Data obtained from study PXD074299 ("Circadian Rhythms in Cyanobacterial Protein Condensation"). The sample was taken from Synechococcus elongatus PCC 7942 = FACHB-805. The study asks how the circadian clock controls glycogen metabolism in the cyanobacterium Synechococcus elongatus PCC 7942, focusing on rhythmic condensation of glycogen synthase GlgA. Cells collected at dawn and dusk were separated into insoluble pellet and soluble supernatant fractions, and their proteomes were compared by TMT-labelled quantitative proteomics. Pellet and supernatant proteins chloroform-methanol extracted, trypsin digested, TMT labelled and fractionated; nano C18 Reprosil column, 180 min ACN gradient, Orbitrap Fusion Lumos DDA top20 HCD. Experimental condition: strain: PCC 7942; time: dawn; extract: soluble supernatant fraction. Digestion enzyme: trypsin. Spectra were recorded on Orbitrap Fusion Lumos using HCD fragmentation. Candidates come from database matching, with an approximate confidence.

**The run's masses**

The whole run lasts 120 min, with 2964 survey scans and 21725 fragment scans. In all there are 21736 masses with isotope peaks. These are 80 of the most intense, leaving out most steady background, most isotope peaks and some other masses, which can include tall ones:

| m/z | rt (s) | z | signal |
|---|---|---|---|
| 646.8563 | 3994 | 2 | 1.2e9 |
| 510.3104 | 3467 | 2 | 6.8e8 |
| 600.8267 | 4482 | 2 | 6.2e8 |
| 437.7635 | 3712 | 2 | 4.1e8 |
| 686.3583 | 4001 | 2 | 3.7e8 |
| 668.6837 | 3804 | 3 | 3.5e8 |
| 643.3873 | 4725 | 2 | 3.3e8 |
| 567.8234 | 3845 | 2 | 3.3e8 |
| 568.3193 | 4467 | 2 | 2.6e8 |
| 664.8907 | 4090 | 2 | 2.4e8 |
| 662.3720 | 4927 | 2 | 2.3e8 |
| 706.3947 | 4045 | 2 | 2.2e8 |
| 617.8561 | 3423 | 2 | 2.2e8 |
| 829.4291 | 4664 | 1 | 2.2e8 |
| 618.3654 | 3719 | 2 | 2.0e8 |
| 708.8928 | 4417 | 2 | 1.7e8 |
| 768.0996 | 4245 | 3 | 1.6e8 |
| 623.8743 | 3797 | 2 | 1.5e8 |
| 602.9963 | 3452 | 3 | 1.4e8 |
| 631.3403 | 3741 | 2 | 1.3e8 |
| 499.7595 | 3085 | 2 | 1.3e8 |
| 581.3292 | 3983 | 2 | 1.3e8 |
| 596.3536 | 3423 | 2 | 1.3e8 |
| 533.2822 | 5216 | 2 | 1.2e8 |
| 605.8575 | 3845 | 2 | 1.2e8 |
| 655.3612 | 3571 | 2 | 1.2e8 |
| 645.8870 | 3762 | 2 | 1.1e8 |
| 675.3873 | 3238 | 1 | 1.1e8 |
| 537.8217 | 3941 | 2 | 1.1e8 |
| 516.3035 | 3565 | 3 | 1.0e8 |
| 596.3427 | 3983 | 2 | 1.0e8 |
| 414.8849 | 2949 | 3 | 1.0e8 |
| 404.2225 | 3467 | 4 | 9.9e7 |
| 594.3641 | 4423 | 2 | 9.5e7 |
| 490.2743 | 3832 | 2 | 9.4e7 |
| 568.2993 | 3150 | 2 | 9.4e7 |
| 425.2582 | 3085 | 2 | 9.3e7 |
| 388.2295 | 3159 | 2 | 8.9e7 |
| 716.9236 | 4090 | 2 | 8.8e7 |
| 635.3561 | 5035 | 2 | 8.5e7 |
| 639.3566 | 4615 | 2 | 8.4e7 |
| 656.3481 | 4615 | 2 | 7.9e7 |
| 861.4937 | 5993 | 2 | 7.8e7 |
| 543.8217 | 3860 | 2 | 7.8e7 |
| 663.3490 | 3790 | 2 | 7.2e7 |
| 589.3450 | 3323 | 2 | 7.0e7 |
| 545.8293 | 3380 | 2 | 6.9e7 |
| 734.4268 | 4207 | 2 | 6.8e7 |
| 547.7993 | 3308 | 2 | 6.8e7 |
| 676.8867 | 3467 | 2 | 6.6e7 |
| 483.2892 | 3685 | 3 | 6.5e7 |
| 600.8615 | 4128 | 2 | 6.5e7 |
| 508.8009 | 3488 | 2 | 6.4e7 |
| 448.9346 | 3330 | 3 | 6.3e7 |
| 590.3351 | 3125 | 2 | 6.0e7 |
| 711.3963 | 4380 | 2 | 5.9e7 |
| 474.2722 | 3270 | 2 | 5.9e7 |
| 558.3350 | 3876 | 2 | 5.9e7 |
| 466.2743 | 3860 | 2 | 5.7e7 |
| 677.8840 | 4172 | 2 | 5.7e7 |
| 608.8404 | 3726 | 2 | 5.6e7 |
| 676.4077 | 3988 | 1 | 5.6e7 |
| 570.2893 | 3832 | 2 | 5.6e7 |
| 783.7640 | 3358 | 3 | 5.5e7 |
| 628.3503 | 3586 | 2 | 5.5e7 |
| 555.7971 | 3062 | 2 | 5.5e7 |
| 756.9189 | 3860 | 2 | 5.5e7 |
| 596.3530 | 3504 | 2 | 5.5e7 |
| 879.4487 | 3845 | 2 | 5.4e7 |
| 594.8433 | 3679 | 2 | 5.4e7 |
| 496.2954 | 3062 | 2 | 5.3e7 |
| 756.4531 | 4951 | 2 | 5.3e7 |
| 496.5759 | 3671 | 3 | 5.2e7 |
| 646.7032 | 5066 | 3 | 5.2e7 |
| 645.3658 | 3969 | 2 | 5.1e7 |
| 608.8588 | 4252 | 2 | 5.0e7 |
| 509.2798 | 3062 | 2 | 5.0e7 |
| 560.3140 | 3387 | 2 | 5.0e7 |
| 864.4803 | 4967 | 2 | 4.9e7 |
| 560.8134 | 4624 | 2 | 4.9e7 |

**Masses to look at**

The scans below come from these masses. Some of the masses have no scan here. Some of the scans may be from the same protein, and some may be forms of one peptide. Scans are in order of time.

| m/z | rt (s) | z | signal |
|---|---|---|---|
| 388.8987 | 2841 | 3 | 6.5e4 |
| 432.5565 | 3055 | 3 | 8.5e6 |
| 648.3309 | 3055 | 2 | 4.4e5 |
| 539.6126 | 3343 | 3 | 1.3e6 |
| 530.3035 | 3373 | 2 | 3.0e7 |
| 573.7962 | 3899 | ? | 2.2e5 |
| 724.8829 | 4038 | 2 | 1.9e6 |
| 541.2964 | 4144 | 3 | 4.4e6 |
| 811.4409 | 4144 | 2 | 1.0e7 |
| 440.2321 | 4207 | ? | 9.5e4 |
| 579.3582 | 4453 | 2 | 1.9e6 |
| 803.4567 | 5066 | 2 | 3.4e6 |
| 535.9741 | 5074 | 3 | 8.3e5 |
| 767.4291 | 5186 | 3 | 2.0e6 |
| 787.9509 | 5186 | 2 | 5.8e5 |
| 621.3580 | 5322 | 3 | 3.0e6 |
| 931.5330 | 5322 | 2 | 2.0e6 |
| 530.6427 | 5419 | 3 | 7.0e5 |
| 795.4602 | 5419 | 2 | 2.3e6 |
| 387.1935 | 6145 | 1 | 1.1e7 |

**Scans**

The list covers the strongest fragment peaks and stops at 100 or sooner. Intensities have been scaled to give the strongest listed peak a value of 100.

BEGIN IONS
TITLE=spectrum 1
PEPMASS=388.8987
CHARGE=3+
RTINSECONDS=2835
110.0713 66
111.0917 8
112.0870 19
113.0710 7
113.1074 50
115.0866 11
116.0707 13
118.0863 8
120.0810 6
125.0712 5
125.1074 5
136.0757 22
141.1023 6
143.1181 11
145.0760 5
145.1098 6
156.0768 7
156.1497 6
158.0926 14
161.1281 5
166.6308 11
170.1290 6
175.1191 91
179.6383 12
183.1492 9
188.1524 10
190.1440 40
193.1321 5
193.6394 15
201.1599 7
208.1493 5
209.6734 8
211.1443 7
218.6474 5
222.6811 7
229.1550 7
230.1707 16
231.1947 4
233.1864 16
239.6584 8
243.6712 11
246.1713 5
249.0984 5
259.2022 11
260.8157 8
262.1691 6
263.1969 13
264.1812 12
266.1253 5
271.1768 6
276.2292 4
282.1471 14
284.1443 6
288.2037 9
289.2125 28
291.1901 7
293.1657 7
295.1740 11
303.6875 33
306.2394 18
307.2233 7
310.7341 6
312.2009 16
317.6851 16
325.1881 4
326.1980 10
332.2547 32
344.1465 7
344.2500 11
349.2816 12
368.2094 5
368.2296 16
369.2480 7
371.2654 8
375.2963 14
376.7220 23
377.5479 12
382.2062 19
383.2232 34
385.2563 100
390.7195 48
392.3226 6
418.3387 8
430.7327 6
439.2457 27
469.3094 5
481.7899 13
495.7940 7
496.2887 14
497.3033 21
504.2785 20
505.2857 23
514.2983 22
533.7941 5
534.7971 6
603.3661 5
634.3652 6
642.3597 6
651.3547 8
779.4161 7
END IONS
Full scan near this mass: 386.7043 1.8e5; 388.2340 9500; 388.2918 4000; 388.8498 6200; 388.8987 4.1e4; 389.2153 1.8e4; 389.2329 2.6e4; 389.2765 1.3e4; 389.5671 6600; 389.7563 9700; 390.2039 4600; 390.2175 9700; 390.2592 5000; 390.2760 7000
Candidate: [+229.1629]-RHQEPLR
ID confidence: 99%
Could also be: none found
Fragment assignments:
y3	385.2563
y1	175.1191
Imm-H	110.0713
b4++	390.7195
precursor-NH3+++	383.2232
b5++	439.2457
y4	514.2983
b4-NH3++	382.2062
Imm-R-NH3	112.0870
b3-NH3++	317.6851
y3-NH3	368.2296
intact tag	230.1707
b1++	193.6394
y1-NH3	158.0926
y4-H2O	496.2887
b3++	326.1980
y2	288.2037
y6	779.4161
b3-NH3	634.3652
y2-NH3	271.1768
b2++	262.1691
b5-NH3++	430.7327
y5	642.3597
y3++	193.1321

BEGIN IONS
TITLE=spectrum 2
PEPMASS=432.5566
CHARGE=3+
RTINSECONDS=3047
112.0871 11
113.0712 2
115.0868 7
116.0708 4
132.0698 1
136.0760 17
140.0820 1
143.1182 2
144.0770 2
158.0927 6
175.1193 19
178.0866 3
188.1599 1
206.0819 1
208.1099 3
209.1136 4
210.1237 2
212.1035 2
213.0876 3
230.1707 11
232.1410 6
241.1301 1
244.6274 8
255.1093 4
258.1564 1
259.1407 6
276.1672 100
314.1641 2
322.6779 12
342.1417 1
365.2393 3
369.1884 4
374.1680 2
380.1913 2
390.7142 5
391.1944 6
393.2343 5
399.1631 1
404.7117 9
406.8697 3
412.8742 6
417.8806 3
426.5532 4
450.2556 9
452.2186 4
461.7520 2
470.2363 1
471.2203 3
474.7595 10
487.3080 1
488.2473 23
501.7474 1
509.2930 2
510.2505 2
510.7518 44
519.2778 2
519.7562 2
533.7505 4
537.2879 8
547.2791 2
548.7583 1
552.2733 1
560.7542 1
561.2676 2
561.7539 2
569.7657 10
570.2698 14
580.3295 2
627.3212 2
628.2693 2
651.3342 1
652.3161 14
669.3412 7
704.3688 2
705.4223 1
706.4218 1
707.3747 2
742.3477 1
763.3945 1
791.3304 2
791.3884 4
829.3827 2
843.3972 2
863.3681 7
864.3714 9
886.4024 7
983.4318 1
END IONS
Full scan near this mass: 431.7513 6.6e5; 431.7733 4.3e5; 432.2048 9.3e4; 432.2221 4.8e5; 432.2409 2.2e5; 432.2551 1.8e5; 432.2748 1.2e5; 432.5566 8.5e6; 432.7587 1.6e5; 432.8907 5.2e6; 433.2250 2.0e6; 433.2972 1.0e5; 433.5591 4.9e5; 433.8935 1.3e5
Candidate: [+229.1629]-YGSDRPDTR
ID confidence: 99%
Could also be: none found
Fragment assignments:
y2	276.1672
b7++	510.7518
y4	488.2473
y1	175.1193
Imm-Y	136.0760
b4	652.3161
y5++	322.6779
Imm-R-NH3	112.0871
intact tag	230.1707
b5++	404.7117
b2	450.2556
b3	537.2879
y4++	244.6274
y8-NH3	886.4024
y3	391.1944
y2-NH3	259.1407
y1-NH3	158.0927
b1	393.2343
b5-NH3	791.3884
internal DRP	369.1884
y8++	452.2186
precursor-H2O+++	426.5532
internal PD	213.0876
y4-NH3	471.2203
a1	365.2393
y5-NH3++	314.1641
a3	509.2930
b3-H2O	519.2778
y5-NH3	627.3212
y3-NH3	374.1680
y6++	380.1913
y7-NH3	829.3827
y2-H2O	258.1564
b8-H2O++	552.2733
y4-H2O	470.2363
b7-H2O++	501.7474
y6-NH3	742.3477

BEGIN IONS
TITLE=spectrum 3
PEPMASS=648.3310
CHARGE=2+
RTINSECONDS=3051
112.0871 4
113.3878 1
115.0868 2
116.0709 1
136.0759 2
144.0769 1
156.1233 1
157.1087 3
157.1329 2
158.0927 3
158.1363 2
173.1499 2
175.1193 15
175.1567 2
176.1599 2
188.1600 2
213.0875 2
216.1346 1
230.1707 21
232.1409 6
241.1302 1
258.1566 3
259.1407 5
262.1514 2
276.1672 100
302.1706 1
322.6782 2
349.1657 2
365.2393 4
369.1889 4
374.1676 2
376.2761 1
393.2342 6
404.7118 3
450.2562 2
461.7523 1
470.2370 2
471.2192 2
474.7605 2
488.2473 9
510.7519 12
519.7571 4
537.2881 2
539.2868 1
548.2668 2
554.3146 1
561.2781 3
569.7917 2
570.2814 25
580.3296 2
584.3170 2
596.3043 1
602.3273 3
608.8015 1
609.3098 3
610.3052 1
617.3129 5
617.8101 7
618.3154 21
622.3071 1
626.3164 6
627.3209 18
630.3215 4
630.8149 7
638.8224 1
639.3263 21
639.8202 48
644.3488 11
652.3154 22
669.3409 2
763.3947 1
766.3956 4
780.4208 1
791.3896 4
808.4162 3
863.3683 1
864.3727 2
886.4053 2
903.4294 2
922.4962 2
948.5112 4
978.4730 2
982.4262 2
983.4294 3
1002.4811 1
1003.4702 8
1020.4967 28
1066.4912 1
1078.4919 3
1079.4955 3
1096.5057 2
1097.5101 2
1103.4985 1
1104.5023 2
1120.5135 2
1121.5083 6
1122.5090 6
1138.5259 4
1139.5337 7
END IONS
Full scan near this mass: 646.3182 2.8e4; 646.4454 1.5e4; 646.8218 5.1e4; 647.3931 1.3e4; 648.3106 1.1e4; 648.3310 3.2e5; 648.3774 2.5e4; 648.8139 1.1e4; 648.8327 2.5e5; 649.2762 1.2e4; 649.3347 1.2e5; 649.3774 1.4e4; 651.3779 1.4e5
Same neutral mass as scan 2, in a different charge state and at about the same time. The peaks in common include scan 2's b3, b4, b5++, b7++, y1, y2, y4 and y5++.
Candidate: [+229.1629]-YGSDRPDTR
ID confidence: 99%
Could also be: none found
Fragment assignments:
y2	276.1672
precursor-NH3++	639.8202
b7	1020.4967
b4	652.3154
precursor-H2O++	639.3263
intact tag	230.1707
y5-NH3	627.3209
y1	175.1193
b7++	510.7519
y5	644.3488
y4	488.2473
b7-NH3	1003.4702
b1	393.2342
y2-NH3	259.1407
a1	365.2393
b5-NH3	791.3896
internal DRP	369.1889
Imm-R-NH3	112.0871
b8++	561.2781
b5	808.4162
b5++	404.7118
y1-NH3	158.0927
y1-H2O	157.1087
y2-H2O	258.1566
y3-NH3	374.1676
y4-H2O	470.2370
y4-NH3	471.2192
b3	537.2881
y8	903.4294
y8-NH3	886.4053
internal PD	213.0875
b2	450.2562
Imm-Y	136.0759
y5++	322.6782
b7-H2O	1002.4811
a5	780.4208

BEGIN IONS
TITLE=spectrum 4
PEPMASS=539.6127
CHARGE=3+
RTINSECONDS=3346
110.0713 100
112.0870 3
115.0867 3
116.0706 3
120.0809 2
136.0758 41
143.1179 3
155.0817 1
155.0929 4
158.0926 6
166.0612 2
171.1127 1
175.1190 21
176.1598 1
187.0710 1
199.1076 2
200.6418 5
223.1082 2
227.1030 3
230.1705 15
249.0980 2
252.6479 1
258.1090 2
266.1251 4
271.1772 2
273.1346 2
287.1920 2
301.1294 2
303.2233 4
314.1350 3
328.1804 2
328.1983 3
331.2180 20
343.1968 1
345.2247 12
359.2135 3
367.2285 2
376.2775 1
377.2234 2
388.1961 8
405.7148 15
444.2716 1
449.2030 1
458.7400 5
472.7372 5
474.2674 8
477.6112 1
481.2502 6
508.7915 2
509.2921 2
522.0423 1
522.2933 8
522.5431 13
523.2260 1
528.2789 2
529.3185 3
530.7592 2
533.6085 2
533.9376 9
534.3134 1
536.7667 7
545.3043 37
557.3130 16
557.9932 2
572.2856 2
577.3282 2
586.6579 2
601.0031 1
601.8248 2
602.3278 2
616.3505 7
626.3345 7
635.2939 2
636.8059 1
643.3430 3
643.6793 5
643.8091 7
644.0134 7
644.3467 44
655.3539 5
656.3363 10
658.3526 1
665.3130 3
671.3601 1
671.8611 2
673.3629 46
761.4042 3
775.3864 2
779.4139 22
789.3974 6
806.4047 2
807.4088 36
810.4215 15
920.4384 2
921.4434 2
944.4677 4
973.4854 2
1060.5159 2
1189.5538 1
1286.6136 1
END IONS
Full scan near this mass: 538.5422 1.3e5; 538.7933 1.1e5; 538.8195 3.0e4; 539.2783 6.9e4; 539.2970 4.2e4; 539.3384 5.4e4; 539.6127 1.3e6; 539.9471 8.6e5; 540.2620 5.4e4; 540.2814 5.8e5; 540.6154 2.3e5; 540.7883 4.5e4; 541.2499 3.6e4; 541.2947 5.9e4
Candidate: [+229.1629]-TPESYHQAEGLR
ID confidence: 99%
Could also be: none found
Fragment assignments:
Imm-H	110.0713
y6	673.3629
b4	644.3467
Imm-Y	136.0758
y5	545.3043
b5	807.4088
a5	779.4139
y1	175.1190
b1	331.2180
b3	557.3130
intact tag	230.1705
y7++	405.7148
y7	810.4215
y3	345.2247
y6-NH3	656.3363
precursor-NH3+++	533.9376
y4	474.2674
y11++	643.8091
a4	616.3505
b4-H2O	626.3345
b7++	536.7667
y1-NH3	158.0926
b5-H2O	789.3974
b6++	472.7372
y6-H2O	655.3539
internal HQ	266.1251
b6	944.4677
a1	303.2233
y3-NH3	328.1983
Imm-R-NH3	112.0870
a3	529.3185
internal PE	227.1030
internal PES	314.1350
internal GL-CO	143.1179
b10++	665.3130
b8++	572.2856
y2-NH3	271.1772
y9	1060.5159
internal PE-CO	199.1076
internal AEG	258.1090
internal YH	301.1294
internal YH-CO	273.1346
y5-NH3	528.2789
precursor-H2O+++	533.6085
y11-NH3++	635.2939
y8	973.4854
y6-H2O++	328.1804
y9++	530.7592
internal EG	187.0710
b9++	636.8059
internal GL	171.1127
y11	1286.6136
y10	1189.5538

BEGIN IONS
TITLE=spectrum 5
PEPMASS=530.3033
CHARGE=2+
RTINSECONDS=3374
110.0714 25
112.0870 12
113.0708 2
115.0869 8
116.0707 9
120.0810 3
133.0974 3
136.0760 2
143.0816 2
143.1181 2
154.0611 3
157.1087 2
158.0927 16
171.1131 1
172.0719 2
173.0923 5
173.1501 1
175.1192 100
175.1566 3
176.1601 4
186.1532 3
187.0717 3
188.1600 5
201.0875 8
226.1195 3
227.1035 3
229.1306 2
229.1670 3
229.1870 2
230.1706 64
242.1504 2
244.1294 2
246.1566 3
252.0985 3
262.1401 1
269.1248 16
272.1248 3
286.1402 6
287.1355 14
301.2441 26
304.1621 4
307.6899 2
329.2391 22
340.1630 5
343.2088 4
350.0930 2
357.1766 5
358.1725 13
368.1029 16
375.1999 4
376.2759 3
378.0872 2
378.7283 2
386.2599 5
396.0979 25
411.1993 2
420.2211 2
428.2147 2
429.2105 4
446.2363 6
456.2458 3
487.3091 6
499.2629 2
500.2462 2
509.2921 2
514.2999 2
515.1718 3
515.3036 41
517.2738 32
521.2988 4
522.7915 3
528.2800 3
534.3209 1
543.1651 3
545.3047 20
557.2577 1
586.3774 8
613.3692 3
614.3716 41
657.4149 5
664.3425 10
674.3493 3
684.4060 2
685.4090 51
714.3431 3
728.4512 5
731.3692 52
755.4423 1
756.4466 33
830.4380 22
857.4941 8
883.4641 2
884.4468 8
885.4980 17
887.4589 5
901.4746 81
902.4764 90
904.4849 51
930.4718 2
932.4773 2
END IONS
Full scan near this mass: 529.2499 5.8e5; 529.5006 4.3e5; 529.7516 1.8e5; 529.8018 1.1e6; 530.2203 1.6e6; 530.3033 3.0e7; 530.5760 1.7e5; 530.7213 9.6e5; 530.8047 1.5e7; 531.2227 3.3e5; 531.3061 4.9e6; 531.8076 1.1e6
Candidate: [+229.1629]-VGEVAAER
ID confidence: 99%
Could also be: none found
Fragment assignments:
y1	175.1192
intact tag	230.1706
y7	731.3692
b5	685.4090
b3	515.3036
b4	614.3716
b6	756.4466
a1	301.2441
b1	329.2391
y5	545.3047
y1-NH3	158.0927
y2-NH3	287.1355
y3-NH3	358.1725
Imm-R-NH3	112.0870
a4	586.3774
internal AA-CO	115.0869
internal AE	201.0875
y4	446.2363
internal GEV	286.1402
a3	487.3091
a5	657.4149
internal AE-CO	173.0923
internal GEVA	357.1766
b2	386.2599
a6	728.4512
y3	375.1999
y2	304.1621
precursor-H2O++	521.2988
y4-NH3	429.2105
y6	674.3493
y5-NH3	528.2800
internal AAE	272.1248
internal GE	187.0717
y7-NH3	714.3431
internal AA	143.0816
internal VAA	242.1504
internal VA-CO	143.1181
y1-H2O	157.1087
internal VA	171.1131

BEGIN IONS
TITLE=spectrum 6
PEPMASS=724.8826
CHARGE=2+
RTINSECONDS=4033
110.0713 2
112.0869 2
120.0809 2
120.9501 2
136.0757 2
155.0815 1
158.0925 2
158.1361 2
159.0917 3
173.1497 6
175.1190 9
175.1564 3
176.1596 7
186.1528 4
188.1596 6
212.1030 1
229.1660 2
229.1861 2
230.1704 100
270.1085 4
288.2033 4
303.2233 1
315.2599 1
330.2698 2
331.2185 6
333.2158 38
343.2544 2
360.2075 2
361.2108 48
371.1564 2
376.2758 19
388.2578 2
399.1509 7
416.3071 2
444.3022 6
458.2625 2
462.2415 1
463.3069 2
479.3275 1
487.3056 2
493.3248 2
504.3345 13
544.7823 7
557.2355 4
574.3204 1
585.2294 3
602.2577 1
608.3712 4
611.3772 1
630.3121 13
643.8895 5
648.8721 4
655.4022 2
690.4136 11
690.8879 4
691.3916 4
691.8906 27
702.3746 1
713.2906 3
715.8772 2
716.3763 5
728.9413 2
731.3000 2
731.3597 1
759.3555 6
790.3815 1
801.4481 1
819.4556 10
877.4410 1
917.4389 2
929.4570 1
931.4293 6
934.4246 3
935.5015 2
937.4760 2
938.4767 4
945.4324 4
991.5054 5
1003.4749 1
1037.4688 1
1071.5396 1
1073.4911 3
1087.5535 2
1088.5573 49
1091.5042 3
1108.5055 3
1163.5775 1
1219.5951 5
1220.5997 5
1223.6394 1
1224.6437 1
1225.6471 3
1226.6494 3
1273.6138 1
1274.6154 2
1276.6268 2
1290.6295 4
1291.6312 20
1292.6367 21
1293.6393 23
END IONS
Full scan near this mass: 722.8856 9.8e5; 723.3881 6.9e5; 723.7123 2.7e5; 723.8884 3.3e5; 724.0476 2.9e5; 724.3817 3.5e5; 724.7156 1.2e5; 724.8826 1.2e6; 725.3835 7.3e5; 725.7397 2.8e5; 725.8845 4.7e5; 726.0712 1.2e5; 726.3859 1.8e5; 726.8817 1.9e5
Candidate: [+229.1629]-MPGDEWQK[+229.1629]
ID confidence: 99%
Could also be: none found
Fragment assignments:
intact tag	230.1704
y7	1088.5573
b1	361.2108
a1	333.2158
y1	376.2758
y2	504.3345
b4	630.3121
y3	690.4136
y4	819.4556
y7++	544.7823
internal PGDE	399.1509
b5	759.3555
y6	991.5054
precursor-NH3++	716.3763
internal PGD	270.1085
b6	945.4324
b7	1073.4911
internal PGDEWQ	713.2906
Imm-W	159.0917
internal PGDEW	585.2294
a6	917.4389
b2	458.2625
precursor-H2O++	715.8772
a5	731.3597
y4-H2O	801.4481
y7-NH3	1071.5396
Probably mixed in: [+229.1629]-IAC[+57.0215]PEEIAYR (2+), giving y1 175.1190, b3 574.3204, y7 877.4410, b6 929.4570, y8 1037.4688, y9 1108.5055

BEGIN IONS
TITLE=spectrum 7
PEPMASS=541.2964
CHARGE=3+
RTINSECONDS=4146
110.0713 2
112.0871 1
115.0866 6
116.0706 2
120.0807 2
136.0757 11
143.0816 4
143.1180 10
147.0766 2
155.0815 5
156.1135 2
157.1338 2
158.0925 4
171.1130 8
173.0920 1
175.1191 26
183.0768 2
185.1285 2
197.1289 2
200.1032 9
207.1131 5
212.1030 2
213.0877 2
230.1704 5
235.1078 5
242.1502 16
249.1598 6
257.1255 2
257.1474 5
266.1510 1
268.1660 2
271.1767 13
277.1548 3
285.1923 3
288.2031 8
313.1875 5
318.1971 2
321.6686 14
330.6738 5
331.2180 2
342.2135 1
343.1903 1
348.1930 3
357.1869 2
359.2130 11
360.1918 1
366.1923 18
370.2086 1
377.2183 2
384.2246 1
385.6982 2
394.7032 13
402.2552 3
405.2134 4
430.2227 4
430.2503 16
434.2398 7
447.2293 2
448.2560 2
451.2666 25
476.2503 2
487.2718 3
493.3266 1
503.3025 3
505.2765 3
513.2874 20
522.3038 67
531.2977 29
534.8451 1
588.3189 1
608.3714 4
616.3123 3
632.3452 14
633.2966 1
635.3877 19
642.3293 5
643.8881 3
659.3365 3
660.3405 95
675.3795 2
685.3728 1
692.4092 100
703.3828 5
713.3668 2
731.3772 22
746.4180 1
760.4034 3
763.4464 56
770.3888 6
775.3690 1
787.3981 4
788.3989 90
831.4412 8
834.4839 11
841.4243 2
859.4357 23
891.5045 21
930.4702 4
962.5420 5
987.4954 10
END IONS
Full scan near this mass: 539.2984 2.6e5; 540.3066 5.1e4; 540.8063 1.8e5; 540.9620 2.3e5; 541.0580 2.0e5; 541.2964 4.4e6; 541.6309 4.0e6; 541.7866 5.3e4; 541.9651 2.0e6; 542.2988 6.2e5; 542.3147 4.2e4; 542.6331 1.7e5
Candidate: [+229.1629]-EATEAGAAGLAYIR
ID confidence: 99%
Could also be: none found
Fragment assignments:
y6	692.4092
b4	660.3405
b6	788.3989
y4	522.3038
y7	763.4464
b3	531.2977
y1	175.1191
y3	451.2666
b7	859.4357
b5	731.3772
y9	891.5045
b3-H2O	513.2874
y5	635.3877
b2	430.2503
internal AGL	242.1502
a4	632.3452
y2-NH3	271.1767
b1	359.2130
Imm-Y	136.0757
y8	834.4839
b9	987.4954
internal GL-CO	143.1180
internal AGA	200.1032
a7	831.4412
y2	288.2031
internal GL	171.1130
y3-NH3	434.2398
internal YI-CO	249.1598
b6-H2O	770.3888
internal AA-CO	115.0866
internal AY	235.1078
y10	962.5420
internal AAGL	313.1875
intact tag	230.1704
b4-H2O	642.3293
internal AT-H2O	155.0815
a5	703.3828
internal AY-CO	207.1131
internal AA	143.0816
internal GLAY	405.2134
y1-NH3	158.0925
b8	930.4702
a3	503.3025
a6	760.4034
internal YI	277.1548
y4-NH3	505.2765
a2	402.2552
internal LAY	348.1930
a1	331.2180
internal LA	185.1285
b7-H2O	841.4243
internal GAAG	257.1255
internal LA-CO	157.1338
y6-NH3	675.3795
y5++	318.1971
b5-H2O	713.3668
Imm-R-NH3	112.0871
y7-NH3	746.4180
internal AT	173.0920

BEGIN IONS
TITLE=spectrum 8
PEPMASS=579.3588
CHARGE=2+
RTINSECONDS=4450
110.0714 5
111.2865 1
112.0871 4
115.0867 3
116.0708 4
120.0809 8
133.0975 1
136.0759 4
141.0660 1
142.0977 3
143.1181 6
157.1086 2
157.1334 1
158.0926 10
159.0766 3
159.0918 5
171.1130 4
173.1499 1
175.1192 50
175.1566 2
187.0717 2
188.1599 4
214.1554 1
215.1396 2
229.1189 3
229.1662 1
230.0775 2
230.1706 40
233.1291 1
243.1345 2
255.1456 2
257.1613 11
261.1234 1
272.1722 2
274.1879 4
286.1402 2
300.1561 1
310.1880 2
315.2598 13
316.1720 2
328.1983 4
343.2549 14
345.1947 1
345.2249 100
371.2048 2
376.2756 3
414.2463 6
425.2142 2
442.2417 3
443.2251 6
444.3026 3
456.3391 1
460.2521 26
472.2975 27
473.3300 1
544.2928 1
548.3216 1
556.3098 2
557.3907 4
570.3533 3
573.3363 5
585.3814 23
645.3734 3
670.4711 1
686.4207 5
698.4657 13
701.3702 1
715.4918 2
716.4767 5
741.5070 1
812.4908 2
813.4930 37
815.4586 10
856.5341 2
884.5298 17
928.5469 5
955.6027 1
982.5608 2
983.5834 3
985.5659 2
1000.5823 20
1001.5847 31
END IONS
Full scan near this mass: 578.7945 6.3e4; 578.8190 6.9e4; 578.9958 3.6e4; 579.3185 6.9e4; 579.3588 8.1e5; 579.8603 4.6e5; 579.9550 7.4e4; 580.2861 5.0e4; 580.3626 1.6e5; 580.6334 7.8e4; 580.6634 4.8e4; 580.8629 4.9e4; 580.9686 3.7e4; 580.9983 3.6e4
Candidate: [+229.1629]-IEILN[+0.9840]AVR
ID confidence: 99%
Could also be: none found
Fragment assignments:
y3	345.2249
y1	175.1192
intact tag	230.1706
b5	813.4930
b2	472.2975
y4	460.2521
b3	585.3814
b6	884.5298
b1	343.2549
a1	315.2598
b4	698.4657
y2-NH3	257.1613
y7	815.4586
y1-NH3	158.0926
y4-NH3	443.2251
internal AV-CO	143.1181
y6	686.4207
y5	573.3363
y3-NH3	328.1983
y2	274.1879
a3	557.3907
internal AV	171.1130
Imm-R-NH3	112.0871
internal LN[+0.9840]	229.1189
a2	444.3026
y4-H2O	442.2417
precursor-H2O++	570.3533
internal N[+0.9840]A-CO	159.0766
a6	856.5341
y5-NH3	556.3098
internal EI-CO	215.1396
internal N[+0.9840]A	187.0717
internal EI	243.1345
y1-H2O	157.1086
internal N[+0.9840]AV	286.1402
internal LN[+0.9840]A	300.1561
a4	670.4711

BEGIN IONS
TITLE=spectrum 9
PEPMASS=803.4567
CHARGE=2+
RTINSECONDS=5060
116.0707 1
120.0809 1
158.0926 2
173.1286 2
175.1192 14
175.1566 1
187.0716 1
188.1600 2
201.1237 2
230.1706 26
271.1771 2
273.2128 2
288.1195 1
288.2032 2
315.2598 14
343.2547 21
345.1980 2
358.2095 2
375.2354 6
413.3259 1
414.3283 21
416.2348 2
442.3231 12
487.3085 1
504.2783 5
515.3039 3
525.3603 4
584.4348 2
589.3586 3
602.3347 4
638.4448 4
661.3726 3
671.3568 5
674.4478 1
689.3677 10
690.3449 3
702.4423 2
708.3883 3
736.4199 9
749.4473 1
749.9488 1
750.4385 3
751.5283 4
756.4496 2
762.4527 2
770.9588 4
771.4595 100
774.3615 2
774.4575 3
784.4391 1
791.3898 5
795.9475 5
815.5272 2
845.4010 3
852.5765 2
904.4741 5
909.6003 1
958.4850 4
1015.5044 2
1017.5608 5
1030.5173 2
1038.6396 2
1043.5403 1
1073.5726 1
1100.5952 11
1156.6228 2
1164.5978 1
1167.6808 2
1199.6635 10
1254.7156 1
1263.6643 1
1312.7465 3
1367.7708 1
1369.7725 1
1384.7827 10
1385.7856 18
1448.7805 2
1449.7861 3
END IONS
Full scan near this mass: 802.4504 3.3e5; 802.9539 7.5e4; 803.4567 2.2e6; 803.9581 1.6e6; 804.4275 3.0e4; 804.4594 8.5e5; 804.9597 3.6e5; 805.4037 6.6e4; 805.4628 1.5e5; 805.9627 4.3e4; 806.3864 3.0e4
Candidate: [+229.1629]-LVM[+15.9949]LLTGEESIR
ID confidence: 99%
Could also be: none found
Fragment assignments:
precursor-CH4SO++	771.4595
intact tag	230.1706
b1	343.2547
a2	414.3283
a1	315.2598
y1	175.1192
b2	442.3231
y10-CH4SO	1100.5952
y11-CH4SO	1199.6635
y3	375.2354
y7	791.3898
y9	1017.5608
y8	904.4741
y4	504.2783
b3-CH4SO	525.3603
b5-CH4SO	751.5283
b4-CH4SO	638.4448
y6	690.3449
b3	589.3586
b4	702.4423
b8-CH4SO	1038.6396
b5	815.5272
y3-NH3	358.2095
b6-CH4SO	852.5765
y2-NH3	271.1771
b9-CH4SO	1167.6808
y2	288.2032
y1-NH3	158.0926
y7-NH3	774.3615
y11	1263.6643
b10-CH4SO	1254.7156
internal TGE	288.1195
a4	674.4478
y10	1164.5978
b7-CH4SO	909.6003

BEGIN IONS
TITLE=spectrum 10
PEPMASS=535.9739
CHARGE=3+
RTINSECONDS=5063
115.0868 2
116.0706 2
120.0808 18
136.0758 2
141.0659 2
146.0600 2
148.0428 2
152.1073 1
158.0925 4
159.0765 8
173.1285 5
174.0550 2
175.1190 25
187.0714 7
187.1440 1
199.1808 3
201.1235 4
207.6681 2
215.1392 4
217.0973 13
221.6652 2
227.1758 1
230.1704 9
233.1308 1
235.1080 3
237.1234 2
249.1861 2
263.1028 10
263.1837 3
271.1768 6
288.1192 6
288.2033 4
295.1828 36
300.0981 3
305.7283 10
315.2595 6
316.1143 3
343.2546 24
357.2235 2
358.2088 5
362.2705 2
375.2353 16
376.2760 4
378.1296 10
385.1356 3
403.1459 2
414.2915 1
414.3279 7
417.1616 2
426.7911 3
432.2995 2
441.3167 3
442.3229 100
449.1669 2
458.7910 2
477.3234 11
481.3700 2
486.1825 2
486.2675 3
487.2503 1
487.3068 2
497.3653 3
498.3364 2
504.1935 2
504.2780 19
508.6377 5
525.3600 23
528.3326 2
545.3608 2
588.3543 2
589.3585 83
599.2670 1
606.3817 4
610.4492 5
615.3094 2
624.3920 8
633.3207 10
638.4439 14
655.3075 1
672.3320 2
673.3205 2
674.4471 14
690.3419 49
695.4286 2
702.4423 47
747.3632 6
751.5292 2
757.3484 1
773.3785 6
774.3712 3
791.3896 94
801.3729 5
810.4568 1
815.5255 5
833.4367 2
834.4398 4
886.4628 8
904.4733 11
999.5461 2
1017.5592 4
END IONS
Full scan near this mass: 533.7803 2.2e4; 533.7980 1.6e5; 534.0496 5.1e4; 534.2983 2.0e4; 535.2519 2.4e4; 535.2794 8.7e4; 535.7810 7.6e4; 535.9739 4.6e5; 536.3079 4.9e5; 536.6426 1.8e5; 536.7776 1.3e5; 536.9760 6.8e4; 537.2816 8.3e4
Same neutral mass as scan 9, at another charge and at about the same time. Shared peaks include scan 9's y1, y2, y3, y4, y6, y7, y8 and y9.
Candidate: [+229.1629]-LVM[+15.9949]LLTGEESIR
ID confidence: 99%
Could also be: none found
Fragment assignments:
b2	442.3229
y7	791.3896
b3	589.3585
y6	690.3419
b4	702.4423
y1	175.1190
b1	343.2546
b3-CH4SO	525.3600
y4	504.2780
y3	375.2353
b4-CH4SO	638.4439
a4	674.4471
y8	904.4733
y5	633.3207
intact tag	230.1704
internal TG	159.0765
y8-H2O	886.4628
a2	414.3279
internal GE	187.0714
y7-H2O	773.3785
y2-NH3	271.1768
a1	315.2595
internal TGE	288.1192
b5	815.5255
internal SI-CO	173.1285
y3-NH3	358.2088
y1-NH3	158.0925
y2	288.2033
internal LT	215.1392
internal SI	201.1235
y9	1017.5592
internal GEE	316.1143
internal LL-CO	199.1808
y7-H2O iso1	774.3712
y4-H2O	486.2675
y9-H2O	999.5461
internal TG-H2O	141.0659
internal TGEE	417.1616
internal GEES	403.1459
b5-CH4SO	751.5292
y6-H2O	672.3320
y5-H2O	615.3094
y6-NH3	673.3205
y3-H2O	357.2235
internal LT-CO	187.1440
y4-NH3	487.2503
internal LL	227.1758

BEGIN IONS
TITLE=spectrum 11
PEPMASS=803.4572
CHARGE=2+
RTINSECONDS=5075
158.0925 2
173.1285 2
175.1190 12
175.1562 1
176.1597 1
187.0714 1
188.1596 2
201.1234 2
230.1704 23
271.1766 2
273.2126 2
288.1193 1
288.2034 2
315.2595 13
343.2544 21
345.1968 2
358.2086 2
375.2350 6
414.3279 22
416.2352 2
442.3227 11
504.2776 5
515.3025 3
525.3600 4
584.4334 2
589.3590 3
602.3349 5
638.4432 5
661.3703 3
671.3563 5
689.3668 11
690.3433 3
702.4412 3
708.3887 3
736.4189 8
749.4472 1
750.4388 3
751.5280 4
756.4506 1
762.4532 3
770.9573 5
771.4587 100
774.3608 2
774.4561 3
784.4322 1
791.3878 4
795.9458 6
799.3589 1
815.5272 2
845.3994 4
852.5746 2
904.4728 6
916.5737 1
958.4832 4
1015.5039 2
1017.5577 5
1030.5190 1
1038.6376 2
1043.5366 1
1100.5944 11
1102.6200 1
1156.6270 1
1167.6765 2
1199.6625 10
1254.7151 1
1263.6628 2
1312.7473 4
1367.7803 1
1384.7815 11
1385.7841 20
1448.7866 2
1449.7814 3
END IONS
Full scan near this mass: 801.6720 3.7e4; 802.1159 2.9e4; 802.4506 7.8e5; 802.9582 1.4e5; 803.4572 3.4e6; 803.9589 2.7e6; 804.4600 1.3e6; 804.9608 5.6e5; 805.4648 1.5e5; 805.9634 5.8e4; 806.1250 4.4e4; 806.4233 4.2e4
Same neutral mass as scan 10, at another charge and at about the same time. The peaks in common include that scan's y1, y2, y3, y4, y6, y7, y8 and y9.
Candidate: [+229.1629]-LVM[+15.9949]LLTGEESIR
ID confidence: 99%
Could also be: none found
Fragment assignments:
precursor-CH4SO++	771.4587
intact tag	230.1704
a2	414.3279
b1	343.2544
a1	315.2595
y1	175.1190
y10-CH4SO	1100.5944
b2	442.3227
y11-CH4SO	1199.6625
y3	375.2350
y8	904.4728
y4	504.2776
y9	1017.5577
b4-CH4SO	638.4432
b5-CH4SO	751.5280
y7	791.3878
b3-CH4SO	525.3600
y6	690.3433
b4	702.4412
b3	589.3590
y1-NH3	158.0925
b8-CH4SO	1038.6376
y3-NH3	358.2086
y2-NH3	271.1766
b5	815.5272
b6-CH4SO	852.5746
y7-NH3	774.3608
y2	288.2034
b9-CH4SO	1167.6765
y11	1263.6628
b11-CH4SO	1367.7803
b10-CH4SO	1254.7151
internal TGE	288.1193
b6	916.5737

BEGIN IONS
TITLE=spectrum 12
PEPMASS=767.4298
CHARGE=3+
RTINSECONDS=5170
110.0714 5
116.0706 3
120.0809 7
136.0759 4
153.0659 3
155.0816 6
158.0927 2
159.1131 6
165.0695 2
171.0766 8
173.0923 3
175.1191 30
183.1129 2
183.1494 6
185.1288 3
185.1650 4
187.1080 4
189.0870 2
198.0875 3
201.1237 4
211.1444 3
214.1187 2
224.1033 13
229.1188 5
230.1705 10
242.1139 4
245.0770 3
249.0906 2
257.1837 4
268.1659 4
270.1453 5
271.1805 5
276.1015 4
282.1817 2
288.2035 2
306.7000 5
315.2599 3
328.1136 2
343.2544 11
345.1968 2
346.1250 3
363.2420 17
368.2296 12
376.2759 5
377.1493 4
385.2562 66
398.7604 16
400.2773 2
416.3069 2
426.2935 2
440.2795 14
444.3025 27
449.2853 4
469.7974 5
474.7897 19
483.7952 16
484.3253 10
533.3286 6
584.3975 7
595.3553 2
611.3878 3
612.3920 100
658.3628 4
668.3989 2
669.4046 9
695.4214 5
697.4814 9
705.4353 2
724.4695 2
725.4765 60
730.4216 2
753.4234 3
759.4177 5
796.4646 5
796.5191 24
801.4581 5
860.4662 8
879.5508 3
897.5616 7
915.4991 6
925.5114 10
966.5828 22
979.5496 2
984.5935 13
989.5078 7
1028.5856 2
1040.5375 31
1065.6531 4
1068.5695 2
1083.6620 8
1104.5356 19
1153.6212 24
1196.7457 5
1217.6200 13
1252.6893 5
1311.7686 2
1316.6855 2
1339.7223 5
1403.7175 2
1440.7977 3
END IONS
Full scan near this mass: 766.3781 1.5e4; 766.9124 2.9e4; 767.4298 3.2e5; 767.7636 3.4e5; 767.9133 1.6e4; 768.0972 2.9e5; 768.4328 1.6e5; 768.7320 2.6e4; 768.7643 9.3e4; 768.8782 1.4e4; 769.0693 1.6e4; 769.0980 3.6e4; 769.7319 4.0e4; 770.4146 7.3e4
Candidate: [+229.1629]-LTPAIATSVIDETM[+15.9949]QVPLR
ID confidence: 98%
Could also be: none found
Fragment assignments:
b4	612.3920
y3	385.2562
b5	725.4765
y9-CH4SO	1040.5375
y1	175.1191
b2	444.3025
y10-CH4SO	1153.6212
b6	796.5191
b8-H2O	966.5828
y9	1104.5356
b8	984.5935
y10	1217.6200
y3-NH3	368.2296
b1	343.2544
y8-CH4SO	925.5114
y4	484.3253
intact tag	230.1705
a5	697.4814
internal TS-H2O	171.0766
b9	1083.6620
y7	860.4662
b7	897.5616
a4	584.3975
y8	989.5078
internal PL-CO	183.1494
internal AT-H2O	155.0816
internal SV-CO	159.1131
y6-CH4SO	695.4214
internal TPA	270.1453
y12-CH4SO	1339.7223
y7-CH4SO	796.4646
y6	759.4177
internal ID	229.1188
b10	1196.7457
y11-CH4SO	1252.6893
internal SV	187.1080
internal M[+15.9949]Q	276.1015
internal ID-CO	201.1237
b9-H2O	1065.6531
internal TM[+15.9949]Q	377.1493
internal PL	211.1444
internal DE	245.0770
internal AT	173.0923
a1	315.2599
internal AI	185.1288
internal DET	346.1250
b7-H2O	879.5508
internal TS	189.0870
y12	1403.7175
a2	416.3069
internal TM[+15.9949]	249.0906
y2	288.2035
b11	1311.7686
internal DET-H2O	328.1136
y1-NH3	158.0927
b2-H2O	426.2935
y11	1316.6855
internal PAI	282.1817
y5-NH3	595.3553

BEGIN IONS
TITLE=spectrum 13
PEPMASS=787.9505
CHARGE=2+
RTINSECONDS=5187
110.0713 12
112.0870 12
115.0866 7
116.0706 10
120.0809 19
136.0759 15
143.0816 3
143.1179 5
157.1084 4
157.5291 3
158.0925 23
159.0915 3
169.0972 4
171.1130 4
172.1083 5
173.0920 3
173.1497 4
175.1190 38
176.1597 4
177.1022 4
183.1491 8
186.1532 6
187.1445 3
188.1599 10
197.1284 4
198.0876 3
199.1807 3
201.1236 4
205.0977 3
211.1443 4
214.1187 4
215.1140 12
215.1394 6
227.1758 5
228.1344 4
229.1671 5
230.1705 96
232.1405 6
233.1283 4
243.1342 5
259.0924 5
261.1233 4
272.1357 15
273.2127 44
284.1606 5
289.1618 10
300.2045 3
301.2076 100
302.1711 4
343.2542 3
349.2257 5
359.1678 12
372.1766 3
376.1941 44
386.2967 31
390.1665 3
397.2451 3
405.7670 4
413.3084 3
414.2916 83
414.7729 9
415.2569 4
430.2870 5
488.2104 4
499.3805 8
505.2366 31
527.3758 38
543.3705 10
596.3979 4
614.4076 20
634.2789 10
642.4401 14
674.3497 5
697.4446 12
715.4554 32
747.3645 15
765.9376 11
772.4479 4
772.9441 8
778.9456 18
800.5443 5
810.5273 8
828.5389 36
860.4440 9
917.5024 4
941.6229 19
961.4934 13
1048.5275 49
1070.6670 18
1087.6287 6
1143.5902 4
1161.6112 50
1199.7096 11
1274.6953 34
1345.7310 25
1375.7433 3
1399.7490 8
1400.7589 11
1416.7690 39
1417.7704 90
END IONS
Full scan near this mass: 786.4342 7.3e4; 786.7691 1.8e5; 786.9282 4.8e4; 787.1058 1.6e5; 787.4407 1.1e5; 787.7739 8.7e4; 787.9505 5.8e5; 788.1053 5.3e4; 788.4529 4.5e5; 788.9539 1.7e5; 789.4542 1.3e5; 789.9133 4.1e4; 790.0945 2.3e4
Candidate: [+229.1629]-AIISTLLEESGGR
ID confidence: 99%
Could also be: none found
Fragment assignments:
b1	301.2076
intact tag	230.1705
b2	414.2916
y11	1161.6112
y10	1048.5275
a1	273.2127
y4	376.1941
b3	527.3758
y1	175.1190
b6	828.5389
y12	1274.6953
b5	715.4554
a2	386.2967
y5	505.2366
y1-NH3	158.0925
b4	614.4076
b7	941.6229
precursor-H2O++	778.9456
b8	1070.6670
y7	747.3645
y3-NH3	272.1357
y9	961.4934
b5-H2O	697.4446
y2-NH3	215.1140
Imm-R-NH3	112.0870
y4-NH3	359.1678
b9	1199.7096
y6	634.2789
y3	289.1618
y8	860.4440
b6-H2O	810.5273
a3	499.3805
y2	232.1405
internal TL	215.1394
internal LE	243.1342
internal IST-H2O	284.1606
internal EE	259.0924
a6	800.5443
internal II	227.1758
internal TL-H2O	197.1284
internal IIST	415.2569
y1-H2O	157.1084
b4-H2O	596.3979
y5-NH3	488.2104
internal IST	302.1711
internal IS	201.1236
y11-H2O	1143.5902
internal TL-CO	187.1445
internal LEE	372.1766
internal II-CO	199.1807

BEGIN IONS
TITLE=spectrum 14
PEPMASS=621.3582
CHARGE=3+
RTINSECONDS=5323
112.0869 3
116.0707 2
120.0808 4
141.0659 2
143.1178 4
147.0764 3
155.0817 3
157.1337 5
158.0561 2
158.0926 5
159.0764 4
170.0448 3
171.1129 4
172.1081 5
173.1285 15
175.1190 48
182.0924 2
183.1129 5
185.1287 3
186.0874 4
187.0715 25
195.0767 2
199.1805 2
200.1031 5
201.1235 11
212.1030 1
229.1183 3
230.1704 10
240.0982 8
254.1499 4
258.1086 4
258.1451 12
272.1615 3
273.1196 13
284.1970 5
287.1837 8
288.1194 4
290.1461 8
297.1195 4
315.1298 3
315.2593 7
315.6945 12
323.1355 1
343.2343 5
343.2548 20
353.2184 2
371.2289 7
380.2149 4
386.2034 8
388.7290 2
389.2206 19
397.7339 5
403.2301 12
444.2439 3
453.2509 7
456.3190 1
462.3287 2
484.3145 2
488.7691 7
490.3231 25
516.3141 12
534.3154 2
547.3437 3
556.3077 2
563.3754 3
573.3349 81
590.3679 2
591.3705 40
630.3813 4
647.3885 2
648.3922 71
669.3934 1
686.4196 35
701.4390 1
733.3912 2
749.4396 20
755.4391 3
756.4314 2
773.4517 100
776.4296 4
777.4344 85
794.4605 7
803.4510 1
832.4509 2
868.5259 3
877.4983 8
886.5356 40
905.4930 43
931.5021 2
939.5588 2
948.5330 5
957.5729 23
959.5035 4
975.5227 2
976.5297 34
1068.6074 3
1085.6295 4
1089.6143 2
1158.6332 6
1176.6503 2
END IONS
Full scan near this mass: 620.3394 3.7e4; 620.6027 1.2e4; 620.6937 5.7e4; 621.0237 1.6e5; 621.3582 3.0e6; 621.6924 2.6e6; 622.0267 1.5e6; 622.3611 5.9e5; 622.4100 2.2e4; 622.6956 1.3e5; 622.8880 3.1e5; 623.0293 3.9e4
Candidate: [+229.1629]-IFTGEQALSLGLIDR
ID confidence: 99%
Could also be: none found
Fragment assignments:
y7	773.4517
b5	777.4344
y5	573.3349
b4	648.3922
y1	175.1190
b6	905.4930
y8	886.5356
b3	591.3705
y6	686.4196
b7	976.5297
b2	490.3231
internal GE	187.0715
y9	957.5729
b1	343.2548
a5	749.4396
internal LS-CO	173.1285
y2-NH3	273.1196
y3	403.2301
y4	516.3141
internal SLG	258.1451
internal LS	201.1235
intact tag	230.1704
y2	290.1461
y3-NH3	386.2034
a6	877.4983
internal EQ-H2O	240.0982
a1	315.2593
internal LSLG	371.2289
b9-H2O	1158.6332
internal AL-CO	157.1337
a7	948.5330
internal LGL	284.1970
y1-NH3	158.0926
internal QA	200.1031
internal QA-CO	172.1081
internal LS-H2O	183.1129
Imm-F	120.0808
internal LG	171.1129
internal GEQ-H2O	297.1195
b4-H2O	630.3813
y10	1085.6295
internal LG-CO	143.1178
internal ALS-H2O	254.1499
internal EQ	258.1086
internal TG	159.0764
internal TGE	288.1194
b7-NH3	959.5035
internal GEQ	315.1298
a3	563.3754
y8-H2O	868.5259
internal ID	229.1183
internal AL	185.1287
y7-H2O	755.4391
internal ALS	272.1615
Imm-R-NH3	112.0869
y10-NH3	1068.6074
y5-NH3	556.3077
b8	1089.6143
y9-H2O	939.5588
y7-NH3	756.4314
y10-H2O++	534.3154
a2	462.3287
internal TG-H2O	141.0659
b9	1176.6503
y6-NH3	669.3934

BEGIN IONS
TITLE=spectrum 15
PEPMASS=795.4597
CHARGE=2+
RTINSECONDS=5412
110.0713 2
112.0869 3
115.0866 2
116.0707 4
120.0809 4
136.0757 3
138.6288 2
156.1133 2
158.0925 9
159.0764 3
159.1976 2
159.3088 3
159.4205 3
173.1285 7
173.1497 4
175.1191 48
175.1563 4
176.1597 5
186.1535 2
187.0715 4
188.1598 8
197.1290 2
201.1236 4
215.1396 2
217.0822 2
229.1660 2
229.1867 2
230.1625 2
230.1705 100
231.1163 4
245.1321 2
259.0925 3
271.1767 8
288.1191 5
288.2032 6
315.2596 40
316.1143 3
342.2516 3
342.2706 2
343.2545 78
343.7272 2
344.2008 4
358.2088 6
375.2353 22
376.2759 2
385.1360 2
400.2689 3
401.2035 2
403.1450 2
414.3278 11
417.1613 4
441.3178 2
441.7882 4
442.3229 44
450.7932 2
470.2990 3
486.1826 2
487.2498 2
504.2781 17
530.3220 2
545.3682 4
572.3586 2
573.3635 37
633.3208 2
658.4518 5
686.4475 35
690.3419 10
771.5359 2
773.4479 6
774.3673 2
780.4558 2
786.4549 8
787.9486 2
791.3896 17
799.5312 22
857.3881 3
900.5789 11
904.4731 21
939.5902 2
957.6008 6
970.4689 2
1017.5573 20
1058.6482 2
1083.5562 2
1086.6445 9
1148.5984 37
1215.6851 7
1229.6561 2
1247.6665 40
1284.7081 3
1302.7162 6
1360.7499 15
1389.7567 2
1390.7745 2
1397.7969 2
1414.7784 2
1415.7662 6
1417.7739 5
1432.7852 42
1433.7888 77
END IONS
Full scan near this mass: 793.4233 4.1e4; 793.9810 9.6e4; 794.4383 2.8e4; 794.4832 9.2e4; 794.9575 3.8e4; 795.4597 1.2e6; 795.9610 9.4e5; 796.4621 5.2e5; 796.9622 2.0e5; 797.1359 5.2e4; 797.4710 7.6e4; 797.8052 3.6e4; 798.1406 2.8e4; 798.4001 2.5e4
Compared with scan 9, the neutral mass is about 15.99 Da lighter. Recurring here: that scan's y1, y2, y3, y4, y6, y7, y8 and y9. Moved by the same mass: that scan's b3 to 573.3635, b4 to 686.4475, b5 to 799.5312, y10 to 1148.5984, y11 to 1247.6665.
Candidate: [+229.1629]-LVMLLTGEESIR
ID confidence: 99%
Could also be: none found
Fragment assignments:
intact tag	230.1705
b1	343.2545
y1	175.1191
b2	442.3229
a1	315.2596
y11	1247.6665
b3	573.3635
y10	1148.5984
b4	686.4475
b5	799.5312
y3	375.2353
y8	904.4731
y9	1017.5573
y4	504.2781
y7	791.3896
b6	900.5789
a2	414.3278
y6	690.3419
b8	1086.6445
y1-NH3	158.0925
y2-NH3	271.1767
precursor-H2O++	786.4549
b9	1215.6851
internal SI-CO	173.1285
y2	288.2032
b10	1302.7162
y3-NH3	358.2088
b7	957.6008
internal TGE	288.1191
a4	658.4518
internal SI	201.1236
internal GE	187.0715
internal VML	344.2008
a3	545.3682
internal VM	231.1163
internal TGEE	417.1613
internal TG	159.0764
Imm-R-NH3	112.0869
b10-H2O	1284.7081
internal GEE	316.1143
internal EE	259.0925
y7-NH3	774.3673
y5	633.3208
internal ES	217.0822
a5	771.5359
internal LT	215.1396
internal ML	245.1321
a8	1058.6482
internal LT-H2O	197.1290
y11-H2O	1229.6561
internal GEES	403.1450
internal LTGE	401.2035
b7-H2O	939.5902
y4-NH3	487.2498
b11-H2O	1397.7969

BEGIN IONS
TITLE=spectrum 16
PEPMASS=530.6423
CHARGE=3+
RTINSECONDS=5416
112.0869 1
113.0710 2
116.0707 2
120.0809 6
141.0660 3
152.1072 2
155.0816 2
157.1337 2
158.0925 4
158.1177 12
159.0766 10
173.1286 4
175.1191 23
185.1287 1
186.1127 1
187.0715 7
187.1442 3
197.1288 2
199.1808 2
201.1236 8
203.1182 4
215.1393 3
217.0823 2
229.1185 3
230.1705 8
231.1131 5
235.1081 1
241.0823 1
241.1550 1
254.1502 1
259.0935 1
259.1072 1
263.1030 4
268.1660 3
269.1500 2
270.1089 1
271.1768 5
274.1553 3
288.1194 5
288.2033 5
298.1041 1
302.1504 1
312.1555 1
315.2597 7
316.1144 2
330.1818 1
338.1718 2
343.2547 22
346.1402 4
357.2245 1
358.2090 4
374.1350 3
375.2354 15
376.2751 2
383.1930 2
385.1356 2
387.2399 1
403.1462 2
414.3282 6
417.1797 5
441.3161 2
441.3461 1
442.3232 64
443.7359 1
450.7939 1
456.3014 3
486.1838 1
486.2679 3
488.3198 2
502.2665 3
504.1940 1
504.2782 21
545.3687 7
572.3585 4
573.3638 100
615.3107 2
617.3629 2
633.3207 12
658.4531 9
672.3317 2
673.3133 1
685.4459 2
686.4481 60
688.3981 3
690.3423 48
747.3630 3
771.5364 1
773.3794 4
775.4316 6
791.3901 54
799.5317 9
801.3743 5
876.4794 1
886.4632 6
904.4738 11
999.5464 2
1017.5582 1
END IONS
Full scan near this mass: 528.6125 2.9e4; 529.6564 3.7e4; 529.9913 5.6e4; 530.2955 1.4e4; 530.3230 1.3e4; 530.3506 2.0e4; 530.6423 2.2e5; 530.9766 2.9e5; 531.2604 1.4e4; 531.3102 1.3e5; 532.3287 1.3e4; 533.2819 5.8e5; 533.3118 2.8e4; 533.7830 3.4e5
The same neutral mass as scan 15, at another charge and at about the same time. The peaks in common include scan 15's y2, y3, y4, y5, y6, y7, y8 and y9.
Candidate: [+229.1629]-LVMLLTGEESIR
ID confidence: 99%
Could also be: none found
Fragment assignments:
b3	573.3638
b2	442.3232
b4	686.4481
y7	791.3901
y6	690.3423
y1	175.1191
b1	343.2547
y4	504.2782
y3	375.2354
y5	633.3207
y8	904.4738
internal TG	159.0766
b5	799.5317
a4	658.4531
internal SI	201.1236
intact tag	230.1705
internal GE	187.0715
a3	545.3687
a1	315.2597
y8-H2O	886.4632
a2	414.3282
internal VM	231.1131
y2-NH3	271.1768
internal TGE	288.1194
y2	288.2033
internal SI-CO	173.1286
y7-H2O	773.3794
y1-NH3	158.0925
internal VM-CO	203.1182
y3-NH3	358.2090
internal TG-H2O	141.0660
internal LT-CO	187.1442
internal LT	215.1393
y4-H2O	486.2679
y5-H2O	615.3107
y6-H2O	672.3317
internal GEE	316.1144
y9-H2O	999.5464
internal GEES	403.1462
internal LT-H2O	197.1288
internal ES	217.0823
y6-NH3	673.3133
internal EE-H2O	241.0823
internal TGE-H2O	270.1089
y9	1017.5582
internal EE	259.0935
Imm-R-NH3	112.0869
internal GEE-H2O	298.1041
y8-H2O++	443.7359
a5	771.5364
y3-H2O	357.2245

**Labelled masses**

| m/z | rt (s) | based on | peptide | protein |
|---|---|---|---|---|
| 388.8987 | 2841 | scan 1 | [+229.1629]-RHQEPLR | glgB |
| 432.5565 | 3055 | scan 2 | [+229.1629]-YGSDRPDTR | aspS |
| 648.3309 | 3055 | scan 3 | [+229.1629]-YGSDRPDTR | aspS |
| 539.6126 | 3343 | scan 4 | [+229.1629]-TPESYHQAEGLR | aspS |
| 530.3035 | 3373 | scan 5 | [+229.1629]-VGEVAAER | TPM domain-containing protein (Q31NL0) |
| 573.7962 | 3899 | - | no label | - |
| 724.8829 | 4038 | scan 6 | [+229.1629]-MPGDEWQK[+229.1629] | glgB |
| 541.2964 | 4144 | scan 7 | [+229.1629]-EATEAGAAGLAYIR | aspS |
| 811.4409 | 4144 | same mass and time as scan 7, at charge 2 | [+229.1629]-EATEAGAAGLAYIR | aspS |
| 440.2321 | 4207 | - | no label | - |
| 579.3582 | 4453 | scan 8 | [+229.1629]-IEILN[+0.9840]AVR | aspS |
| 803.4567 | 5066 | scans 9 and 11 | [+229.1629]-LVM[+15.9949]LLTGEESIR | aspS |
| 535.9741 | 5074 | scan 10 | [+229.1629]-LVM[+15.9949]LLTGEESIR | aspS |
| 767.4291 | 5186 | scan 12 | [+229.1629]-LTPAIATSVIDETM[+15.9949]QVPLR | TPM domain-containing protein (Q31NL0) |
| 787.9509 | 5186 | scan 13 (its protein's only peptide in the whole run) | [+229.1629]-AIISTLLEESGGR | ATPase (Q31RD7) (rests on one peptide) |
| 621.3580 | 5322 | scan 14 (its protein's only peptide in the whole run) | [+229.1629]-IFTGEQALSLGLIDR | Signal peptide peptidase A. Serine peptidase. MEROPS family S49 (Q31LX3) (rests on one peptide) |
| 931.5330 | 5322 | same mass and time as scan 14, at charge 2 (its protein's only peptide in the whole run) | [+229.1629]-IFTGEQALSLGLIDR | Signal peptide peptidase A. Serine peptidase. MEROPS family S49 (Q31LX3) (rests on one peptide) |
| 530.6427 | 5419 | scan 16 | [+229.1629]-LVMLLTGEESIR | aspS |
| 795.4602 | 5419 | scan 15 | [+229.1629]-LVMLLTGEESIR | aspS |
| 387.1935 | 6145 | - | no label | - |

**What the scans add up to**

- Scans 1 and 6: 2 peptides of 1,4-alpha-glucan branching enzyme GlgB (glgB, P16954). These scans cover residues 247-253 and 574-581 of its 774 residues.
- Scans 2, 3, 4, 7, 8, 9, 10, 11, 15 and 16: 5 peptides of Aspartate--tRNA(Asp/Asn) ligase (aspS, Q31NM6). These scans cover residues 54-65, 100-107, 287-295, 351-364 and 544-555 of its 599 residues.
- Scans 5 and 12: 2 peptides of TPM domain-containing protein (Synpcc7942_1329, Q31NL0). These scans cover residues 104-130 of its 208 residues.